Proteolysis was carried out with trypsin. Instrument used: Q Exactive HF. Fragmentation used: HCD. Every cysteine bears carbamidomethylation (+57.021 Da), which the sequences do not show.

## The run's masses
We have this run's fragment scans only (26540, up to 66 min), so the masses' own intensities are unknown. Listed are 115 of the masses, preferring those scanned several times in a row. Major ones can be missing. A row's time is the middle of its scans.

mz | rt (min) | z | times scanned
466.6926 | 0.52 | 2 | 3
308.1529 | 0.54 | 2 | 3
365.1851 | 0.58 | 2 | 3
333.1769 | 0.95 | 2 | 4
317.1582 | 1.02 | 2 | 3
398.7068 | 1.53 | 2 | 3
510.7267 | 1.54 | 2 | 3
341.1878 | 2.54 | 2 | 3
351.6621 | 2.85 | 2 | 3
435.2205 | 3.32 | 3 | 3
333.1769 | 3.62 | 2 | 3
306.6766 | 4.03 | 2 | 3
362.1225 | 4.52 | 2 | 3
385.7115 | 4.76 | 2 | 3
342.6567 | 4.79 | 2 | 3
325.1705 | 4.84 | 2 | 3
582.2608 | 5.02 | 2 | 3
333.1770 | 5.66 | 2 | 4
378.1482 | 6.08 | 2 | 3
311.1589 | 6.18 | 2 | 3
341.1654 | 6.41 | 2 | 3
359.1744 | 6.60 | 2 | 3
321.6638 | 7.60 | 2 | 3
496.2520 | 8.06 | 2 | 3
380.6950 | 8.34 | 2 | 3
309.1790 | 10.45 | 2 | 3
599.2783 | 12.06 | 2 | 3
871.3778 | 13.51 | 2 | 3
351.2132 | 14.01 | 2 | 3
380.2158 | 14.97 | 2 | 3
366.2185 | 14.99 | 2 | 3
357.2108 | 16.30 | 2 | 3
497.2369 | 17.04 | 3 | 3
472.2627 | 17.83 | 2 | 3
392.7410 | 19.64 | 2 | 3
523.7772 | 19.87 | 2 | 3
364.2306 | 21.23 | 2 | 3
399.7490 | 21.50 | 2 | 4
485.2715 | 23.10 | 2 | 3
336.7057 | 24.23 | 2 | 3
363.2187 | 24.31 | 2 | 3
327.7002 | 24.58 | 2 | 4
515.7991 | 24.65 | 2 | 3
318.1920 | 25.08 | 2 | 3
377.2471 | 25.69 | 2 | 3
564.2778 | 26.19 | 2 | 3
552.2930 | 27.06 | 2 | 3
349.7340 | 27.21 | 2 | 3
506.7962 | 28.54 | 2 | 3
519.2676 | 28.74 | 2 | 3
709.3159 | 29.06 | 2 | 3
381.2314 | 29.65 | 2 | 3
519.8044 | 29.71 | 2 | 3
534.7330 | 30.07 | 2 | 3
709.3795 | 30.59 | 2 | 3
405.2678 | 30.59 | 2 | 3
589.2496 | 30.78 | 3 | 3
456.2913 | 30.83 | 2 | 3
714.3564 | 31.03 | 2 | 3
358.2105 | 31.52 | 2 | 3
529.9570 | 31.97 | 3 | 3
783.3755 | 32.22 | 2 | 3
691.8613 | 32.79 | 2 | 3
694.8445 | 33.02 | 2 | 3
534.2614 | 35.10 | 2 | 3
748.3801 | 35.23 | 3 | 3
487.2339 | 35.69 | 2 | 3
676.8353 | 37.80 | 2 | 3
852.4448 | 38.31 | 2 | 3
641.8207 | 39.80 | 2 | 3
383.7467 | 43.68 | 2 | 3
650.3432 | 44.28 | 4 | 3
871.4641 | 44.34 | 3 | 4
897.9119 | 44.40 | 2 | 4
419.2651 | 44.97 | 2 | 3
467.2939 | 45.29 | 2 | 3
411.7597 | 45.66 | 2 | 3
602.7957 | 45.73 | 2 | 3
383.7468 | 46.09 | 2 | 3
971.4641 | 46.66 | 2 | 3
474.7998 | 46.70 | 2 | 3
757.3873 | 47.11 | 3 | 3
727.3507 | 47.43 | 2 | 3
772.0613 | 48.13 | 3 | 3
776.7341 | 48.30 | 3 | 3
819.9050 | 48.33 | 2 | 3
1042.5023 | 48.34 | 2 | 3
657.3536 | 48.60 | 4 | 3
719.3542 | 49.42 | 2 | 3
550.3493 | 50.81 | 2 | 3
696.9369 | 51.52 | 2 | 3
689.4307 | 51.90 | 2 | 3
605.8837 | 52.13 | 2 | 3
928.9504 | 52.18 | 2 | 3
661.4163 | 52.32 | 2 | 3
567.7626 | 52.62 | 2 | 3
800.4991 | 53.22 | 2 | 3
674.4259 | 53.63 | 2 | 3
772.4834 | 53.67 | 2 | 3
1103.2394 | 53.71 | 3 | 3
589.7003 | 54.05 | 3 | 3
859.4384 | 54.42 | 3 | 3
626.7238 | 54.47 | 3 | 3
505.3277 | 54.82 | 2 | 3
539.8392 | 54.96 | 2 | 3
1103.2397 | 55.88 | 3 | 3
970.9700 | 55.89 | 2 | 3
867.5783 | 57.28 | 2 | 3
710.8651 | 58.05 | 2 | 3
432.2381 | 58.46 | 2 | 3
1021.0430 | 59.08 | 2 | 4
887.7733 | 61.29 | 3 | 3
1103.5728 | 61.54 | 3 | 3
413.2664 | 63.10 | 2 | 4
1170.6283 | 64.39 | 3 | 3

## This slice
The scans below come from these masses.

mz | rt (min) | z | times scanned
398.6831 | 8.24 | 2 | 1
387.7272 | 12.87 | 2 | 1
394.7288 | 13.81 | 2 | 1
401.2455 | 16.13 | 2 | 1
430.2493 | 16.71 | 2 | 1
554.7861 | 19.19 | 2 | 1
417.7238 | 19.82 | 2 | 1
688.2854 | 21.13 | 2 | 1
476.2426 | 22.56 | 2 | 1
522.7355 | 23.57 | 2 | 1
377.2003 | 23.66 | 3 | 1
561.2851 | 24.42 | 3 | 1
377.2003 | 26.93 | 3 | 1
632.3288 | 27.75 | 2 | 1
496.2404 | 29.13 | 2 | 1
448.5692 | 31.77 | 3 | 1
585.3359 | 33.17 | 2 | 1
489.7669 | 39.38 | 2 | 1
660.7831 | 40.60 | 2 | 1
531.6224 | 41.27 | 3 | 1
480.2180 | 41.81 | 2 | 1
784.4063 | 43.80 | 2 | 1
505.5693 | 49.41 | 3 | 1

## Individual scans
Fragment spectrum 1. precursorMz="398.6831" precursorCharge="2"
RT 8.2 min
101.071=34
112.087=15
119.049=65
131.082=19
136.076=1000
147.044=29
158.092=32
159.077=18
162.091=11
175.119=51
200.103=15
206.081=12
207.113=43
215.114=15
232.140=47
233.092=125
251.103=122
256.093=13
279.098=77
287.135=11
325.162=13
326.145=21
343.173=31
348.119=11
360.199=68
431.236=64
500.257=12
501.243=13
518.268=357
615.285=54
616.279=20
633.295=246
Ranked matches: {"YDSAQGR": "confident, 99%"}
Fragment assignments: 136.08 Y immonium, 518.27 y5, 633.30 y6, 251.10 a2, 279.10 b2, 360.20 y3, 431.24 y4, 615.29 y6-H2O, 175.12 y1, 232.14 y2, 101.07 Q immonium, 158.09 y1-NH3, 343.17 y3-NH3, 131.08 internal-SA-CO, 159.08 internal-SA, 200.10 internal-AQ, 112.09 R-NH3 immonium, 215.11 y2-NH3, 501.24 y5-NH3, 500.26 y5-H2O, 348.12 b3-H2O, 287.14 internal-SAQ

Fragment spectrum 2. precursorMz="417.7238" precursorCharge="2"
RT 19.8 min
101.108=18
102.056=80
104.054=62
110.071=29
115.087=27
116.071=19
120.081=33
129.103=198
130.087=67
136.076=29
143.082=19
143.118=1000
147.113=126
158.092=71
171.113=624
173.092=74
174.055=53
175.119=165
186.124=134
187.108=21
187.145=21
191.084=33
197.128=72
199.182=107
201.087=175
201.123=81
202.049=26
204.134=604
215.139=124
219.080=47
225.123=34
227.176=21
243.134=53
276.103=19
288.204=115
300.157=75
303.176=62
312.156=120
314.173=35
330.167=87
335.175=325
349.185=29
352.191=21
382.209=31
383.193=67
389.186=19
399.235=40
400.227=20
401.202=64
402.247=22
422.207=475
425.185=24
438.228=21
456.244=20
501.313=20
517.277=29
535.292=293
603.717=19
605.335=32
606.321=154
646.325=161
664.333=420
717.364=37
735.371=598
Ranked matches: {"VAELSMGK": "confident, 99%"}
Fragment assignments: 143.12 a2, 171.11 b2, 204.13 y2, 735.37 y7, 422.21 y4, 664.33 y6, 335.18 y3, 535.29 y5, 129.10 y1-H2O, 201.09 internal-AE, 646.33 y6-H2O, 186.12 y2-H2O, 147.11 y1, 215.14 internal-EL-CO, 312.16 internal-ELS-H2O, 330.17 internal-ELS, 201.12 internal-LS, 102.06 E immonium, 300.16 b3, 173.09 internal-AE-CO, 130.09 y1-NH3, 401.20 internal-AELS, 104.05 M immonium, 243.13 internal-EL, 219.08 internal-SM, 717.36 y7-H2O, 314.17 internal-AEL, 225.12 internal-EL-H2O, 191.08 internal-SM-CO, 517.28 y5-H2O, 187.11 y2-NH3, 389.19 internal-LSMG, 276.10 internal-SMG, 101.11 K immonium

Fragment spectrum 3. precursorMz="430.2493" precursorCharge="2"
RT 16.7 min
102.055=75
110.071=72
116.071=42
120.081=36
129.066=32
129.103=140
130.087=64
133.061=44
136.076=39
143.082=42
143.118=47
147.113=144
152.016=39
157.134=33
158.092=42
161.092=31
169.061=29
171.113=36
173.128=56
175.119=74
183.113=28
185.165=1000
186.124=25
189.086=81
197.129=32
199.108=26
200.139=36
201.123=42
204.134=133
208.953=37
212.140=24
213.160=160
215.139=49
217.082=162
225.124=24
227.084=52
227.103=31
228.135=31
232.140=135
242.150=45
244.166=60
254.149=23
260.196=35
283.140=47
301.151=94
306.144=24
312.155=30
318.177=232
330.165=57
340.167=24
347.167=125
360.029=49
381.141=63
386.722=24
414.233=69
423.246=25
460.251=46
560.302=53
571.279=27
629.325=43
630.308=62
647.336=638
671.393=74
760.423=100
Ranked matches: {"VISELNGK": "fairly confident, 95%"}
Fragment assignments: 185.17 a2, 647.34 y6, 318.18 y3, 217.08 internal-SE, 213.16 b2, 147.11 y1, 129.10 y1-H2O, 204.13 y2, 760.42 y7, 301.15 y3-NH3, 189.09 internal-SE-CO, 102.06 E immonium, 414.23 y4-NH3, 130.09 y1-NH3, 630.31 y6-NH3, 330.17 internal-ISE, 173.13 internal-IS-CO, 560.30 y5, 629.33 y6-H2O, 201.12 internal-IS, 200.14 internal-LN-CO, 228.14 internal-LN, 312.16 internal-ISE-H2O, 183.11 internal-IS-H2O, 186.12 y2-H2O

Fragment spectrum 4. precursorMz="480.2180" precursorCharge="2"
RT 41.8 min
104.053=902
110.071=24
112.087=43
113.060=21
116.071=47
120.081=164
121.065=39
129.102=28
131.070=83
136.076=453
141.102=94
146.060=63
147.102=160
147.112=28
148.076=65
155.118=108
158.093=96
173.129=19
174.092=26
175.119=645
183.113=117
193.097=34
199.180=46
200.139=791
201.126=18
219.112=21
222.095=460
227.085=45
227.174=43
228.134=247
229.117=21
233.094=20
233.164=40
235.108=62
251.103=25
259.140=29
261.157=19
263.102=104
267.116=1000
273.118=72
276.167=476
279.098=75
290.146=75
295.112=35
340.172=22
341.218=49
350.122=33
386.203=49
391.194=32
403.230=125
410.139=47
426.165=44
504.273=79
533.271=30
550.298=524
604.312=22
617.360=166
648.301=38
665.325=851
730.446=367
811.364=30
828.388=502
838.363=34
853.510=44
Ranked matches: {"MYDFLDR": "confident, 99%"}
Fragment assignments: 267.12 a2, 104.05 M immonium, 665.33 y5, 175.12 y1, 550.30 y4, 828.39 y6, 136.08 Y immonium, 120.08 F immonium, 403.23 y3, 263.10 internal-DF, 158.09 y1-NH3, 290.15 y2, 279.10 internal-YD, 273.12 y2-NH3, 235.11 internal-DF-CO, 386.20 y3-NH3, 410.14 b3, 426.17 internal-YDF, 112.09 R-NH3 immonium, 233.16 internal-FL-CO, 648.30 y5-NH3, 295.11 b2, 533.27 y4-NH3, 811.36 y6-NH3, 251.10 internal-YD-CO, 229.12 internal-LD, 261.16 internal-FL

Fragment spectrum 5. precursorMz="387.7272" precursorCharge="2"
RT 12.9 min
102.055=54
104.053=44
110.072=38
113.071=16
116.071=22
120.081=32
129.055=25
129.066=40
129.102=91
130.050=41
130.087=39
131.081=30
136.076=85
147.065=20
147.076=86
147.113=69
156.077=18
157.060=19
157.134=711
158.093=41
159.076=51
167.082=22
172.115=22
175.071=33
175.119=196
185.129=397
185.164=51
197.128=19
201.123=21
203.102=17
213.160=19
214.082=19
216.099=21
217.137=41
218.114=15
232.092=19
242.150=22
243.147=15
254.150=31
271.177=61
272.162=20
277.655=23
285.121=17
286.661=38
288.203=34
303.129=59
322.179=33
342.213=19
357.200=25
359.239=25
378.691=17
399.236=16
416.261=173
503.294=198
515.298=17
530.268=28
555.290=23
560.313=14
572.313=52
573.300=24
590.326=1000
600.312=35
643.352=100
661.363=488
Ranked matches: {"LASSGALR": "confident, 99%"}
Fragment assignments: 590.33 y6, 157.13 a2, 661.36 y7, 185.13 b2, 503.29 y5, 175.12 y1, 416.26 y4, 643.35 y7-H2O, 147.08 internal-SS-CO, 271.18 y2-NH3, 303.13 internal-ASSG, 572.31 y6-H2O, 159.08 internal-AS, 158.09 y1-NH3, 129.07 internal-GA, 286.66 y6-H2O^2, 288.20 y2, 175.07 internal-SS, 322.18 y7-H2O^2, 254.15 b3-H2O, 131.08 internal-AS-CO, 359.24 y3, 573.30 y6-NH3, 242.15 internal-GAL, 216.10 internal-SGA, 272.16 b3, 342.21 y3-NH3, 214.08 internal-SSG-H2O, 232.09 internal-SSG, 157.06 internal-SS-H2O, 399.24 y4-NH3, 243.15 y5-H2O^2

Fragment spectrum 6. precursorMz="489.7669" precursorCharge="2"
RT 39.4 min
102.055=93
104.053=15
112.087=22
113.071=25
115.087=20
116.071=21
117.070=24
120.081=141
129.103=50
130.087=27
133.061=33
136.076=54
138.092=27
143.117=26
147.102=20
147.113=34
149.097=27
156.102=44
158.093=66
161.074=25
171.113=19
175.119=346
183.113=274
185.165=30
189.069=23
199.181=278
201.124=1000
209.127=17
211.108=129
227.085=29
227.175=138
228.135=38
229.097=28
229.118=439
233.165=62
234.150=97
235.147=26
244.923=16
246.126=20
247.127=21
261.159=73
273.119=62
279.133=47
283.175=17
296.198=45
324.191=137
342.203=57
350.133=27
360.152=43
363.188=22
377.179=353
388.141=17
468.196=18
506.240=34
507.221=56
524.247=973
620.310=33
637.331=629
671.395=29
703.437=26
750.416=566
Ranked matches: {"EVLLFSDR": "confident, 99%"}
Fragment assignments: 201.12 a2, 524.25 y4, 637.33 y5, 750.42 y6, 229.12 b2, 377.18 y3, 175.12 y1, 199.18 internal-LL-CO, 120.08 F immonium, 227.18 internal-LL, 324.19 b3-H2O, 211.11 b2-H2O, 102.06 a1, 261.16 internal-LF, 158.09 y1-NH3, 233.17 internal-LF-CO, 273.12 y2-NH3, 342.20 b3, 507.22 y4-NH3, 360.15 y3-NH3, 506.24 y4-H2O, 620.31 y5-NH3, 350.13 internal-FSD, 112.09 R-NH3 immonium

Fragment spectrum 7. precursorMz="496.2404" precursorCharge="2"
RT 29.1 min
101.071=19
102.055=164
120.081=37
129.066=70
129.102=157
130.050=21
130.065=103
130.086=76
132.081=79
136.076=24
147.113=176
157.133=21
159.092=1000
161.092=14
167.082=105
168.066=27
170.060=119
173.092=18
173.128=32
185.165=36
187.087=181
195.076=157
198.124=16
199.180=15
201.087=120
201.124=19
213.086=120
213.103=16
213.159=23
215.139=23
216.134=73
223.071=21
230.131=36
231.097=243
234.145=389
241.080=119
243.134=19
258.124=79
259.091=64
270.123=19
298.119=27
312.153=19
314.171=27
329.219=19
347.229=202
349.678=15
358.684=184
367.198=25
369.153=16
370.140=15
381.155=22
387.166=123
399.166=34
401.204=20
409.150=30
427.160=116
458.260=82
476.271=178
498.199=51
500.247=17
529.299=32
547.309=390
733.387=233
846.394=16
Ranked matches: {"EEWAELSK": "confident, 99%"}
Fragment assignments: 159.09 W immonium, 547.31 y5, 234.15 y2, 231.10 a2, 733.39 y6, 347.23 y3, 358.68 y6-NH3^2, 476.27 y4, 147.11 y1, 102.06 a1, 129.10 y1-H2O, 387.17 internal-EWA, 201.09 internal-AE, 241.08 b2-H2O, 427.16 b3-H2O, 458.26 y4-H2O, 258.12 internal-WA, 130.09 y1-NH3, 216.13 y2-H2O, 259.09 b2, 498.20 b4-H2O, 230.13 internal-WA-CO, 173.13 internal-LS-CO, 529.30 y5-H2O, 314.17 internal-AEL, 367.20 y6^2, 215.14 internal-EL-CO, 401.20 internal-AELS, 329.22 y3-H2O, 243.13 internal-EL, 201.12 internal-LS, 173.09 internal-AE-CO, 500.25 internal-WAEL, 369.15 internal-EWA-H2O

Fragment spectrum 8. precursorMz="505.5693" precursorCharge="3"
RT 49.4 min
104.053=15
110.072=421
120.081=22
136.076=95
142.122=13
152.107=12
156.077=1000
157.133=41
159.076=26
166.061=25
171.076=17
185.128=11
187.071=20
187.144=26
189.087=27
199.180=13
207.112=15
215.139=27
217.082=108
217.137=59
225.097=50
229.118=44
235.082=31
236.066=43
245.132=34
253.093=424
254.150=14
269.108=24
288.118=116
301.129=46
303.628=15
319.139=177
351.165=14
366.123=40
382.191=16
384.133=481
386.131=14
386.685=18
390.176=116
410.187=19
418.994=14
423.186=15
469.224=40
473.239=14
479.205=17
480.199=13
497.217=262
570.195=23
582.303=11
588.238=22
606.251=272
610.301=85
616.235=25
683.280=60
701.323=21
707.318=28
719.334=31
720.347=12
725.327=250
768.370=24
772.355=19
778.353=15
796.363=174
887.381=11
Ranked matches: {"DHMILDALTDAYH": "confident, 99%"}
Fragment assignments: 156.08 y1, 384.13 b3, 253.09 b2, 110.07 H immonium, 606.25 y5, 497.22 b4, 725.33 b6, 319.14 y2, 796.36 b7, 288.12 internal-TDA, 390.18 y3, 217.08 internal-TD, 136.08 Y immonium, 610.30 b5, 217.14 internal-MI-CO, 225.10 a2, 301.13 y2-H2O, 229.12 internal-LD, 157.13 internal-AL-CO, 366.12 b3-H2O, 469.22 a4, 245.13 internal-MI, 719.33 y6, 235.08 b2-H2O, 707.32 b6-H2O, 215.14 internal-LT, 189.09 internal-TD-CO, 187.14 internal-LT-CO, 159.08 internal-DA-CO, 269.11 internal-HM, 768.37 a7, 588.24 y5-H2O, 701.32 y6-H2O, 187.07 internal-DA, 772.36 y7-H2O, 386.69 y7-H2O^2, 479.21 b4-H2O, 382.19 internal-HMI, 778.35 b7-H2O, 104.05 M immonium, 303.63 y5^2, 351.17 y6-H2O^2, 473.24 internal-MILD, 887.38 y8-H2O, 582.30 a5, 185.13 internal-AL

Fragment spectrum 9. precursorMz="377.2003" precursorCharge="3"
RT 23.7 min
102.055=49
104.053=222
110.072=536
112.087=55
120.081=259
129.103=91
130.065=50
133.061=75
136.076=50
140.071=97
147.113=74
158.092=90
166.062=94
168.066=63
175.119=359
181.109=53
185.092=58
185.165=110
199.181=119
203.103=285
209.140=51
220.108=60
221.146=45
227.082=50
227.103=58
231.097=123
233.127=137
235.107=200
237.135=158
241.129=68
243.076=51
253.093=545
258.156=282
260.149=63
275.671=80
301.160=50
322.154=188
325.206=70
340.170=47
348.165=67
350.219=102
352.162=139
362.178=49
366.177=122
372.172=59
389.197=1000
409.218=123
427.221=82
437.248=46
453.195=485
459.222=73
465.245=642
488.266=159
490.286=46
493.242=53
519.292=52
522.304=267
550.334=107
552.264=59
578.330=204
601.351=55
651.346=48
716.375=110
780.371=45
Ranked matches: {"LVHDLVMM[Oxidation]R": "fairly confident, 95%", "LVHDLVM[Oxidation]MR": "doubtful, 5%"}
The site of the modification is ambiguous.
Fragment assignments, assuming the first: 389.20 y3-CH4SO, 465.25 b4, 110.07 H immonium, 453.20 y3, 175.12 y1, 258.16 y2-CH4SO, 104.05 M immonium, 578.33 b5, 322.15 y2, 488.27 y4-CH4SO, 352.16 internal-VHD, 233.13 b4^2, 366.18 internal-HDL, 185.17 a2, 716.38 y6-CH4SO, 550.33 a5, 350.22 b3, 158.09 y1-NH3, 427.22 y7-CH4SO^2, 459.22 y7^2, 552.26 y4, 227.10 y3^2, 112.09 R-NH3 immonium, 601.35 y5-CH4SO, 437.25 a4, 780.37 y6

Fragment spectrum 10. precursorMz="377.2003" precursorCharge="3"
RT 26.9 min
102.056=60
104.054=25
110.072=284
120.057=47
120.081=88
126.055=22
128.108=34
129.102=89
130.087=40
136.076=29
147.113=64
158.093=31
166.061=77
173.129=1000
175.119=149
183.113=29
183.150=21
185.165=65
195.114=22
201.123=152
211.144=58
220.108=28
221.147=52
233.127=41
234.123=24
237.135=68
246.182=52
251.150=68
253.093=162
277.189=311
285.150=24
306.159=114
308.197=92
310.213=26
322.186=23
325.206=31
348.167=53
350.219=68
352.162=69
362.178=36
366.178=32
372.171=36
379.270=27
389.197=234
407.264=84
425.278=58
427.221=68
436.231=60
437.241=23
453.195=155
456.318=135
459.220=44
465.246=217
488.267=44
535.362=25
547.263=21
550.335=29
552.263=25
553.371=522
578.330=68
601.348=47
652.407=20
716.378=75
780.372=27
The same precursor as scan 9, but 3 min later. A modification may sit on another residue here, which would move the fragments between the two sites. Recurring here: that scan's b4, b4^2, b5, y1, y3, y4, y6 and y7^2.
Ranked matches: {"LVHDLVM[Oxidation]MR": "fairly confident, 95%", "LVHDLVMM[Oxidation]R": "doubtful, 5%"}
The site of the modification is ambiguous.
Fragment assignments, assuming the first: 110.07 H immonium, 389.20 y3-CH4SO, 465.25 b4, 453.20 y3, 175.12 y1, 306.16 y2, 716.38 y6-CH4SO, 352.16 internal-VHD, 427.22 y7-CH4SO^2, 578.33 b5, 350.22 b3, 185.17 a2, 601.35 y5-CH4SO, 488.27 y4-CH4SO, 459.22 y7^2, 233.13 b4^2, 366.18 internal-HDL, 158.09 y1-NH3, 550.34 a5, 780.37 y6, 552.26 y4, 104.05 M immonium

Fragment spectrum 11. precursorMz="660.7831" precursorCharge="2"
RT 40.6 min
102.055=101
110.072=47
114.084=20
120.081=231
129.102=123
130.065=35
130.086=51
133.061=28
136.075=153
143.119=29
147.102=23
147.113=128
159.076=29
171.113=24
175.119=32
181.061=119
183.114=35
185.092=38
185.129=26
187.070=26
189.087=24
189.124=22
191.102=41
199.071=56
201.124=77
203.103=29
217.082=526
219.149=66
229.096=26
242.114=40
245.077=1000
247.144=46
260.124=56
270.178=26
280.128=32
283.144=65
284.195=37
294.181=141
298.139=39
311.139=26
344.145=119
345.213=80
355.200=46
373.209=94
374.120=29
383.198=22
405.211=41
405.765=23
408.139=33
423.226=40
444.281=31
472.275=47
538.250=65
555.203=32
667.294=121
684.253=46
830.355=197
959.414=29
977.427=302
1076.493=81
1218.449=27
Ranked matches: {"DEVFYEDEFK": "confident, 99%"}
Fragment assignments: 245.08 b2, 217.08 a2, 977.43 y7, 120.08 F immonium, 830.36 y6, 136.08 Y immonium, 294.18 y2, 147.11 y1, 129.10 y1-H2O, 667.29 y5, 344.15 b3, 102.06 E immonium, 1076.49 y8, 219.15 internal-VF-CO, 283.14 internal-FY-CO, 538.25 y4, 130.09 y1-NH3, 247.14 internal-VF, 405.21 y3-H2O, 423.23 y3, 408.14 internal-YED, 959.41 y7-H2O, 374.12 internal-EDE, 311.14 internal-FY

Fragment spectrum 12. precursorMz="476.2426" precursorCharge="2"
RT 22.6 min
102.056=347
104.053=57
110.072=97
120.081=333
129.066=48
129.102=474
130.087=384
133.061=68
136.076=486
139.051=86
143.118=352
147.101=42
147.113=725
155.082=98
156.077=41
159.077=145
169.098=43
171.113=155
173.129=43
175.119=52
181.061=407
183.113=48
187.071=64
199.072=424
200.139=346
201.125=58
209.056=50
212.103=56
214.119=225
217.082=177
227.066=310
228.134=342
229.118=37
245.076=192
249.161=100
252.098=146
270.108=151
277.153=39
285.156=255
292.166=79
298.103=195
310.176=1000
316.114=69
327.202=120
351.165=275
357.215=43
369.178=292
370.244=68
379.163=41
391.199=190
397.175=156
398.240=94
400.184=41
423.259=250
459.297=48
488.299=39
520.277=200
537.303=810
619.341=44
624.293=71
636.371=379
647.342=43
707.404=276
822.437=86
Ranked matches: {"EDAVNLYK": "confident, 99%"}
Fragment assignments: 310.18 y2, 537.30 y4, 147.11 y1, 136.08 Y immonium, 129.10 y1-H2O, 130.09 y1-NH3, 636.37 y5, 143.12 internal-AV-CO, 102.06 a1, 200.14 internal-NL-CO, 228.13 internal-NL, 227.07 b2-H2O, 707.40 y6, 285.16 internal-AVN, 423.26 y3, 214.12 internal-VN, 520.28 y4-NH3, 298.10 b3-H2O, 245.08 b2, 391.20 internal-NLY, 217.08 a2, 397.18 b4-H2O, 171.11 internal-AV, 159.08 internal-DA-CO, 327.20 internal-VNL, 249.16 internal-LY-CO, 398.24 internal-AVNL, 822.44 y7, 292.17 y2-H2O, 624.29 b6-H2O, 316.11 b3, 187.07 internal-DA, 619.34 y5-NH3, 400.18 internal-DAVN, 277.15 internal-LY

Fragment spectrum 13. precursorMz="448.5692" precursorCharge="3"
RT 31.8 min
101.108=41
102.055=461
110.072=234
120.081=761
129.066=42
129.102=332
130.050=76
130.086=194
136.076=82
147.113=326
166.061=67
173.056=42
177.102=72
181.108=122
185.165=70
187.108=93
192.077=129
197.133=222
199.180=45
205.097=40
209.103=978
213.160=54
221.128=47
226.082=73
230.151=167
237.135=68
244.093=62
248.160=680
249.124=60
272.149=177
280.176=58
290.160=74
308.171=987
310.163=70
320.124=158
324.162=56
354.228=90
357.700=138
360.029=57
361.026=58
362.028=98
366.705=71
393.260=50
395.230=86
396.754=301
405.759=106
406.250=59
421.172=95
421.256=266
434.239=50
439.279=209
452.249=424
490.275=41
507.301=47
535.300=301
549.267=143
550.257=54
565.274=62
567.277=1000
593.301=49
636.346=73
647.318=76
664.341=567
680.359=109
Ranked matches: {"AHVINEIDGFTK": "confident, 99%"}
Fragment assignments: 567.28 y5, 308.17 b3, 209.10 b2, 120.08 F immonium, 248.16 y2, 664.34 b6, 102.06 E immonium, 452.25 y4, 129.10 y1-H2O, 147.11 y1, 535.30 b5, 421.26 b4, 110.07 H immonium, 130.09 y1-NH3, 230.15 y2-H2O, 320.12 internal-DGF, 549.27 y5-H2O, 181.11 a2, 680.36 y6, 421.17 internal-DGFT, 395.23 y3, 647.32 b6-NH3, 290.16 b3-H2O, 636.35 a6, 226.08 internal-NE-H2O, 177.10 internal-GF-CO, 185.17 internal-VI-CO, 237.14 internal-HV, 244.09 internal-NE, 249.12 internal-FT, 280.18 a3, 324.16 b6-NH3^2, 213.16 internal-VI, 434.24 y4-H2O, 393.26 a4, 507.30 a5, 221.13 internal-FT-CO, 173.06 internal-DG, 101.11 K immonium, 205.10 internal-GF

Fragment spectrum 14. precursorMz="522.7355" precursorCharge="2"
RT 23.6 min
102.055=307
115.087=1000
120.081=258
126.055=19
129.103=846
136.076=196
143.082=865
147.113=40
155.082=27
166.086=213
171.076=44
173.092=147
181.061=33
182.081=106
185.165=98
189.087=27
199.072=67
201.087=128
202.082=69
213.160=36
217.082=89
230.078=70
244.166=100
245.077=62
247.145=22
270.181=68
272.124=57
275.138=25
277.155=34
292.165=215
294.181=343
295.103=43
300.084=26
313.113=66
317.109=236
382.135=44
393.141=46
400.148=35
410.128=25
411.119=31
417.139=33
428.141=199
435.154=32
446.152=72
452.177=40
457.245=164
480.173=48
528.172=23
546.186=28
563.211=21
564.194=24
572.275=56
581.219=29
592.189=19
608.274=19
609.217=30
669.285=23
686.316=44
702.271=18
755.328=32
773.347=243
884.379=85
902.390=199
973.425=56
Ranked matches: {"AAESNDYKF": "confident, 99%"}
Fragment assignments: 115.09 a2, 143.08 b2, 294.18 y2, 102.06 E immonium, 120.08 F immonium, 773.35 y6, 317.11 internal-SND, 292.17 internal-YK, 166.09 y1, 902.39 y7, 136.08 Y immonium, 457.25 y3, 173.09 internal-AE-CO, 201.09 internal-AE, 217.08 internal-ES, 884.38 y7-H2O, 446.15 internal-ESND, 230.08 internal-ND, 202.08 internal-SN, 199.07 internal-ES-H2O, 272.12 b3, 973.43 y8, 572.28 y4, 480.17 internal-SNDY, 393.14 internal-NDY, 686.32 y5, 277.16 y2-NH3, 189.09 internal-ES-CO, 669.29 y5-NH3

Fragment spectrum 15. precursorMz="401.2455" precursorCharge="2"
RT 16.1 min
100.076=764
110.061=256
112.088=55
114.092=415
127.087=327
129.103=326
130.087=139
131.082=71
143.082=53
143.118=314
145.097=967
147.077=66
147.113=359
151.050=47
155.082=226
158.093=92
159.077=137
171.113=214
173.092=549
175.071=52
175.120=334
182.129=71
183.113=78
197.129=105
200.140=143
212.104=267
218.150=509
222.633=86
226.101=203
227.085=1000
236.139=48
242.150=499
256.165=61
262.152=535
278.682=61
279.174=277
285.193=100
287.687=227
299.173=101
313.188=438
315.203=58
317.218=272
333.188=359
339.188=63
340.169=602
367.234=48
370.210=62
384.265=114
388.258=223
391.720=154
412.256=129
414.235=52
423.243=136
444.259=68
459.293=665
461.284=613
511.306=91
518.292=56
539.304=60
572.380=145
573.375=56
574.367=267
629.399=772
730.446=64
Ranked matches: {"ATGIAAVAK": "confident, 99%"}
Fragment assignments: 145.10 a2, 629.40 y7, 459.29 y5, 173.09 b2, 218.15 y2, 242.15 internal-GIA, 313.19 internal-GIAA, 147.11 y1, 129.10 y1-H2O, 317.22 y3, 212.10 b3-H2O, 155.08 b2-H2O, 388.26 y4, 572.38 y6, 200.14 y2-H2O, 130.09 y1-NH3, 730.45 y8, 256.17 internal-IAA, 315.20 y7^2, 414.24 b5

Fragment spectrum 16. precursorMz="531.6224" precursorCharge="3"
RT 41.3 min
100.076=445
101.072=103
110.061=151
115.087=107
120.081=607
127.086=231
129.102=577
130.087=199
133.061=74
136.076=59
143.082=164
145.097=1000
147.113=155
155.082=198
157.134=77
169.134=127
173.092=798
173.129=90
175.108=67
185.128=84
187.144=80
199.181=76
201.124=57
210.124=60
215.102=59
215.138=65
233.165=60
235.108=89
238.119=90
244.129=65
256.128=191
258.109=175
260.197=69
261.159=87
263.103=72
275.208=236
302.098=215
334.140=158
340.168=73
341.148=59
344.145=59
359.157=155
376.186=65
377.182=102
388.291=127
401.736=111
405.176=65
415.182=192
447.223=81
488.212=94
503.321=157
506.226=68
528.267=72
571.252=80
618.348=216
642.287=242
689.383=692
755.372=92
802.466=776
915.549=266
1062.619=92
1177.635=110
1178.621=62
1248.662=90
Ranked matches: {"ATTAADFIIADDLKK": "confident, 99%"}
Fragment assignments: 145.10 a2, 173.09 b2, 802.47 y7, 689.38 y6, 120.08 F immonium, 129.10 y1-H2O, 915.55 y8, 275.21 y2, 618.35 y5, 302.10 internal-ADD, 130.09 y1-NH3, 155.08 b2-H2O, 415.18 internal-IADD, 256.13 b3-H2O, 258.11 internal-AAD, 143.08 internal-AA, 334.14 internal-ADF, 503.32 y4, 147.11 y1, 359.16 internal-TAAD, 388.29 y3, 401.74 y7^2, 1177.64 y10, 115.09 internal-AA-CO, 1062.62 y9, 235.11 internal-DF-CO, 261.16 internal-FI, 185.13 internal-IA, 447.22 internal-ADFI, 157.13 internal-IA-CO, 263.10 internal-DF, 376.19 internal-DFI, 405.18 internal-AADF, 244.13 internal-TAA, 233.17 internal-FI-CO, 344.15 internal-DDL

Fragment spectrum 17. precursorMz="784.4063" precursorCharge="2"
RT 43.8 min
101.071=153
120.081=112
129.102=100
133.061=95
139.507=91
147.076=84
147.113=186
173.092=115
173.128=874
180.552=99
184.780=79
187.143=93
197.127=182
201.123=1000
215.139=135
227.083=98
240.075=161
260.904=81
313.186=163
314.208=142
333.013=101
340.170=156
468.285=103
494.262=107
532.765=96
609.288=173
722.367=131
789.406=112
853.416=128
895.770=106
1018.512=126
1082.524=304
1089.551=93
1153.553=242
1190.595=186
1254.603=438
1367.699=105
Ranked matches: {"TVITATQMLDSM[Oxidation]IK": "confident, 99%"}
Fragment assignments: 201.12 b2, 173.13 a2, 1254.60 y11, 1082.52 y9, 1153.55 y10, 147.11 y1, 197.13 internal-IT-H2O, 609.29 y5, 101.07 Q immonium, 314.21 b3, 215.14 internal-IT, 722.37 y6, 853.42 y7, 173.09 internal-TA, 494.26 y4, 1367.70 y12, 468.29 b5-H2O, 129.10 y1-H2O, 532.77 y9-H2O^2, 187.14 internal-IT-CO

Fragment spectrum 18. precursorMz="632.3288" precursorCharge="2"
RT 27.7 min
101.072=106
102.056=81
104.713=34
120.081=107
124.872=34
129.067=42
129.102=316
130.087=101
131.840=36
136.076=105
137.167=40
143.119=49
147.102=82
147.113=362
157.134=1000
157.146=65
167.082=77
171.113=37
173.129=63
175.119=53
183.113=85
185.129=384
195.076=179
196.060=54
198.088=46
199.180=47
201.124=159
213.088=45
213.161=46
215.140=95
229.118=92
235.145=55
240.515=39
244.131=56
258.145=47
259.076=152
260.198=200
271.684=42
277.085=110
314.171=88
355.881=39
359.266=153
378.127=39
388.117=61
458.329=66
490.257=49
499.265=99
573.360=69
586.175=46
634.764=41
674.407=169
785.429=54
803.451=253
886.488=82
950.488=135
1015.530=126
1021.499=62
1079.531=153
Ranked matches: {"AIEM[Oxidation]ETDVVIK": "confident, 99%"}
Fragment assignments: 157.13 a2, 185.13 b2, 147.11 y1, 129.10 y1-H2O, 803.45 y7, 260.20 y2, 674.41 y6, 1079.53 y9, 359.27 y3, 259.08 internal-EM[Oxidation]-H2O, 950.49 y8, 1015.53 y9-CH4SO, 277.09 internal-EM[Oxidation], 130.09 y1-NH3, 314.17 b3, 886.49 y8-CH4SO, 102.06 E immonium, 573.36 y5, 458.33 y4, 213.16 internal-VI

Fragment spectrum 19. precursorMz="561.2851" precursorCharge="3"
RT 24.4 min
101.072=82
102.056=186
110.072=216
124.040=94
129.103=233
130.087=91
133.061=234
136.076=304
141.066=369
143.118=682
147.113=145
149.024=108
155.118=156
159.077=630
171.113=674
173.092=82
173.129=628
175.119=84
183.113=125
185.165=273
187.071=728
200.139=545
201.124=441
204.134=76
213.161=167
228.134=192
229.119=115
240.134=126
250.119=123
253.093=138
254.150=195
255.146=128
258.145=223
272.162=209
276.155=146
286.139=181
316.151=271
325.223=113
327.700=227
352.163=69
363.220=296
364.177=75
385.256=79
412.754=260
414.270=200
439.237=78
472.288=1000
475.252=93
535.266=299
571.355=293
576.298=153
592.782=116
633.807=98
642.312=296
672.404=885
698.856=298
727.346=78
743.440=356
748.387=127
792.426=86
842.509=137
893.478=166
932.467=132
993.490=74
Ranked matches: {"GEVLVDHNELTAQEK": "confident, 99%"}
Fragment assignments: 187.07 b2, 159.08 a2, 535.27 y9^2, 698.86 y12^2, 642.31 y11^2, 129.10 y1-H2O, 258.15 a3, 110.07 H immonium, 102.06 E immonium, 286.14 b3, 576.30 y5, 276.16 y2, 147.11 y1, 932.47 y8, 748.39 y13^2, 592.78 y10^2, 633.81 y11-NH3^2, 475.25 y4, 130.09 y1-NH3, 101.07 Q immonium, 352.16 internal-VDH

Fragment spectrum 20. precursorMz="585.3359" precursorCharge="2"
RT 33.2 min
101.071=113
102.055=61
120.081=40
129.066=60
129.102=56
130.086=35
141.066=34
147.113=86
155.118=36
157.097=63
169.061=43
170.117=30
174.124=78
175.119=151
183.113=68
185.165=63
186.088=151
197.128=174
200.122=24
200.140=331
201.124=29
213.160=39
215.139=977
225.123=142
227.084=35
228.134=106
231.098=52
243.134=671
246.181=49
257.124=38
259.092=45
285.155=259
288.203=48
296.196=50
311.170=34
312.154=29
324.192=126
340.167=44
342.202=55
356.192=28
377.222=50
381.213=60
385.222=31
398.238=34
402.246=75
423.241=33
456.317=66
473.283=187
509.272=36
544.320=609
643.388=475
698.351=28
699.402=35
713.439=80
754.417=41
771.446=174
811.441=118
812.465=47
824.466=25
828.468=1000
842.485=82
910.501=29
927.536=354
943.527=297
Ranked matches: {"ELVGQVAANIR": "confident, 99%"}
Fragment assignments: 828.47 y8, 215.14 a2, 243.13 b2, 544.32 y5, 643.39 y6, 927.54 y9, 200.14 internal-QV-CO, 285.16 internal-VGQ, 473.28 y4, 771.45 y7, 175.12 y1, 186.09 internal-GQ, 225.12 b2-H2O, 324.19 b3-H2O, 811.44 y8-NH3, 101.07 Q immonium, 228.13 internal-QV, 402.25 y3, 185.17 internal-LV-CO, 157.10 internal-VG, 102.06 a1, 381.21 b4-H2O, 129.10 internal-VG-CO, 342.20 b3, 288.20 y2, 754.42 y7-NH3, 213.16 internal-LV, 257.12 internal-AAN, 509.27 b5-H2O, 398.24 internal-LVGQ, 385.22 y3-NH3, 356.19 internal-GQVA

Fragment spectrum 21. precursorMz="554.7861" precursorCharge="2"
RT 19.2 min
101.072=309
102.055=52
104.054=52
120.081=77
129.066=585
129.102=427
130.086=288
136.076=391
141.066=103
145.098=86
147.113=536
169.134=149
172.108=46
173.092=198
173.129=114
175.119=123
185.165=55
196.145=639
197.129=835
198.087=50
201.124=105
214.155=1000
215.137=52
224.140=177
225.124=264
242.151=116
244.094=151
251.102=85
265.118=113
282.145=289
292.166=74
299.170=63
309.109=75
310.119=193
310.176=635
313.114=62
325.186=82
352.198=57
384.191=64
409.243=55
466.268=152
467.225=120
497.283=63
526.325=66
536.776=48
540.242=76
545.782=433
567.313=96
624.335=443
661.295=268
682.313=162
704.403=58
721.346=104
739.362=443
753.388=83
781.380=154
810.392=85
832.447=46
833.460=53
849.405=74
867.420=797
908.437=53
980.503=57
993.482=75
Ranked matches: {"QIGADGTGVYK": "confident, 99%"}
Fragment assignments: 214.16 a2, 867.42 y9, 310.18 y2, 129.07 internal-GA, 147.11 y1, 624.34 y6, 739.36 y7, 545.78 prec-H2O^2, 129.10 y1-H2O, 136.08 Y immonium, 101.07 a1, 282.15 b3-NH3, 130.09 y1-NH3, 225.12 b2-NH3, 224.14 b2-H2O, 682.31 b8-H2O, 781.38 b9-H2O, 466.27 y4, 244.09 internal-GAD, 467.23 b5-H2O, 242.15 b2, 721.35 y7-H2O, 567.31 y5, 810.39 y8, 849.41 y9-H2O, 292.17 y2-H2O, 299.17 b3, 352.20 b4-H2O, 980.50 y10, 409.24 y3

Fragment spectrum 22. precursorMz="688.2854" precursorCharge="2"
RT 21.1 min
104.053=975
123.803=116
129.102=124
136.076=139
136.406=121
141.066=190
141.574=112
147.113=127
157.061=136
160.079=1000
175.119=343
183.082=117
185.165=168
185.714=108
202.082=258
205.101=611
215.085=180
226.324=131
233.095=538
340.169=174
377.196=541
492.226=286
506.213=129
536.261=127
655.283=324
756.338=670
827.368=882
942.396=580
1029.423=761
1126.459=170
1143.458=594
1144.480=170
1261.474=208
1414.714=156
Ranked matches: {"MTNSDATYDAMR": "confident, 99%"}
Fragment assignments: 104.05 M immonium, 827.37 y7, 1029.42 y9, 756.34 y6, 205.10 a2, 1143.46 y10, 942.40 y8, 377.20 y3, 233.10 b2, 175.12 y1, 655.28 y5, 492.23 y4, 202.08 internal-NS, 215.09 b2-H2O, 1126.46 y10-NH3, 136.08 Y immonium, 506.21 y9-H2O^2

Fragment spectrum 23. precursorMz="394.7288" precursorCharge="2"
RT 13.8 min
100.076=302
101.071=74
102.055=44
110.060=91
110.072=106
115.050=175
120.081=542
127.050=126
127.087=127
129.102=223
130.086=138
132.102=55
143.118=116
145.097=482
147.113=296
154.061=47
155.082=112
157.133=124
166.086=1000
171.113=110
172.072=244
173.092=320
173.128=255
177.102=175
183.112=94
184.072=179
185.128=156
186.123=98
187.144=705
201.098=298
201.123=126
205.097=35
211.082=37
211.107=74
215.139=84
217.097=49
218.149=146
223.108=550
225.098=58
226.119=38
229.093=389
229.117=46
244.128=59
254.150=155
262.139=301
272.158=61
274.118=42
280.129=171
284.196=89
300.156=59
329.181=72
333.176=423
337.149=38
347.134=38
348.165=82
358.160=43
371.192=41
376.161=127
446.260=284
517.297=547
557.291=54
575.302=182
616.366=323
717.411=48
Ranked matches: {"ATVAIADK": "confident, 99%"}
Fragment assignments: 517.30 y5, 145.10 a2, 333.18 y3, 616.37 y6, 173.09 b2, 262.14 y2, 147.11 y1, 446.26 y4, 129.10 y1-H2O, 254.15 b3-H2O, 130.09 y1-NH3, 155.08 b2-H2O, 284.20 internal-VAI, 272.16 b3, 244.13 y2-H2O, 300.16 internal-IAD, 717.41 y7, 371.19 internal-AIAD

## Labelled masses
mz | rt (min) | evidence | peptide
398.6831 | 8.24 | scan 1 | YDSAQGR
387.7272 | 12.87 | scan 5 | LASSGALR
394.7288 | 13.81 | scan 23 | ATVAIADK
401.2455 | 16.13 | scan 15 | ATGIAAVAK
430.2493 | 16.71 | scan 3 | VISELNGK
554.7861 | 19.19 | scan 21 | QIGADGTGVYK
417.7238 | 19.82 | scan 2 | VAELSMGK
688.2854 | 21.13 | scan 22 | MTNSDATYDAMR
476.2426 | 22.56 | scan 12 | EDAVNLYK
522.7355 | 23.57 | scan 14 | AAESNDYKF
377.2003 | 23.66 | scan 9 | LVHDLVMM[Oxidation]R (site uncertain)
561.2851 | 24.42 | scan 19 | GEVLVDHNELTAQEK
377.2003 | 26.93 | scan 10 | LVHDLVM[Oxidation]MR (site uncertain)
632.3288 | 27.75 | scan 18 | AIEM[Oxidation]ETDVVIK
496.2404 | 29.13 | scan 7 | EEWAELSK
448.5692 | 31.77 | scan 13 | AHVINEIDGFTK
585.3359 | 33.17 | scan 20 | ELVGQVAANIR
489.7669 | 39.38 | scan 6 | EVLLFSDR
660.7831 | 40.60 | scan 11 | DEVFYEDEFK
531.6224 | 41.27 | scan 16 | ATTAADFIIADDLKK
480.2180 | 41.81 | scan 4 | MYDFLDR
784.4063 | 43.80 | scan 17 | TVITATQMLDSM[Oxidation]IK
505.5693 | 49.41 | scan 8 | DHMILDALTDAYH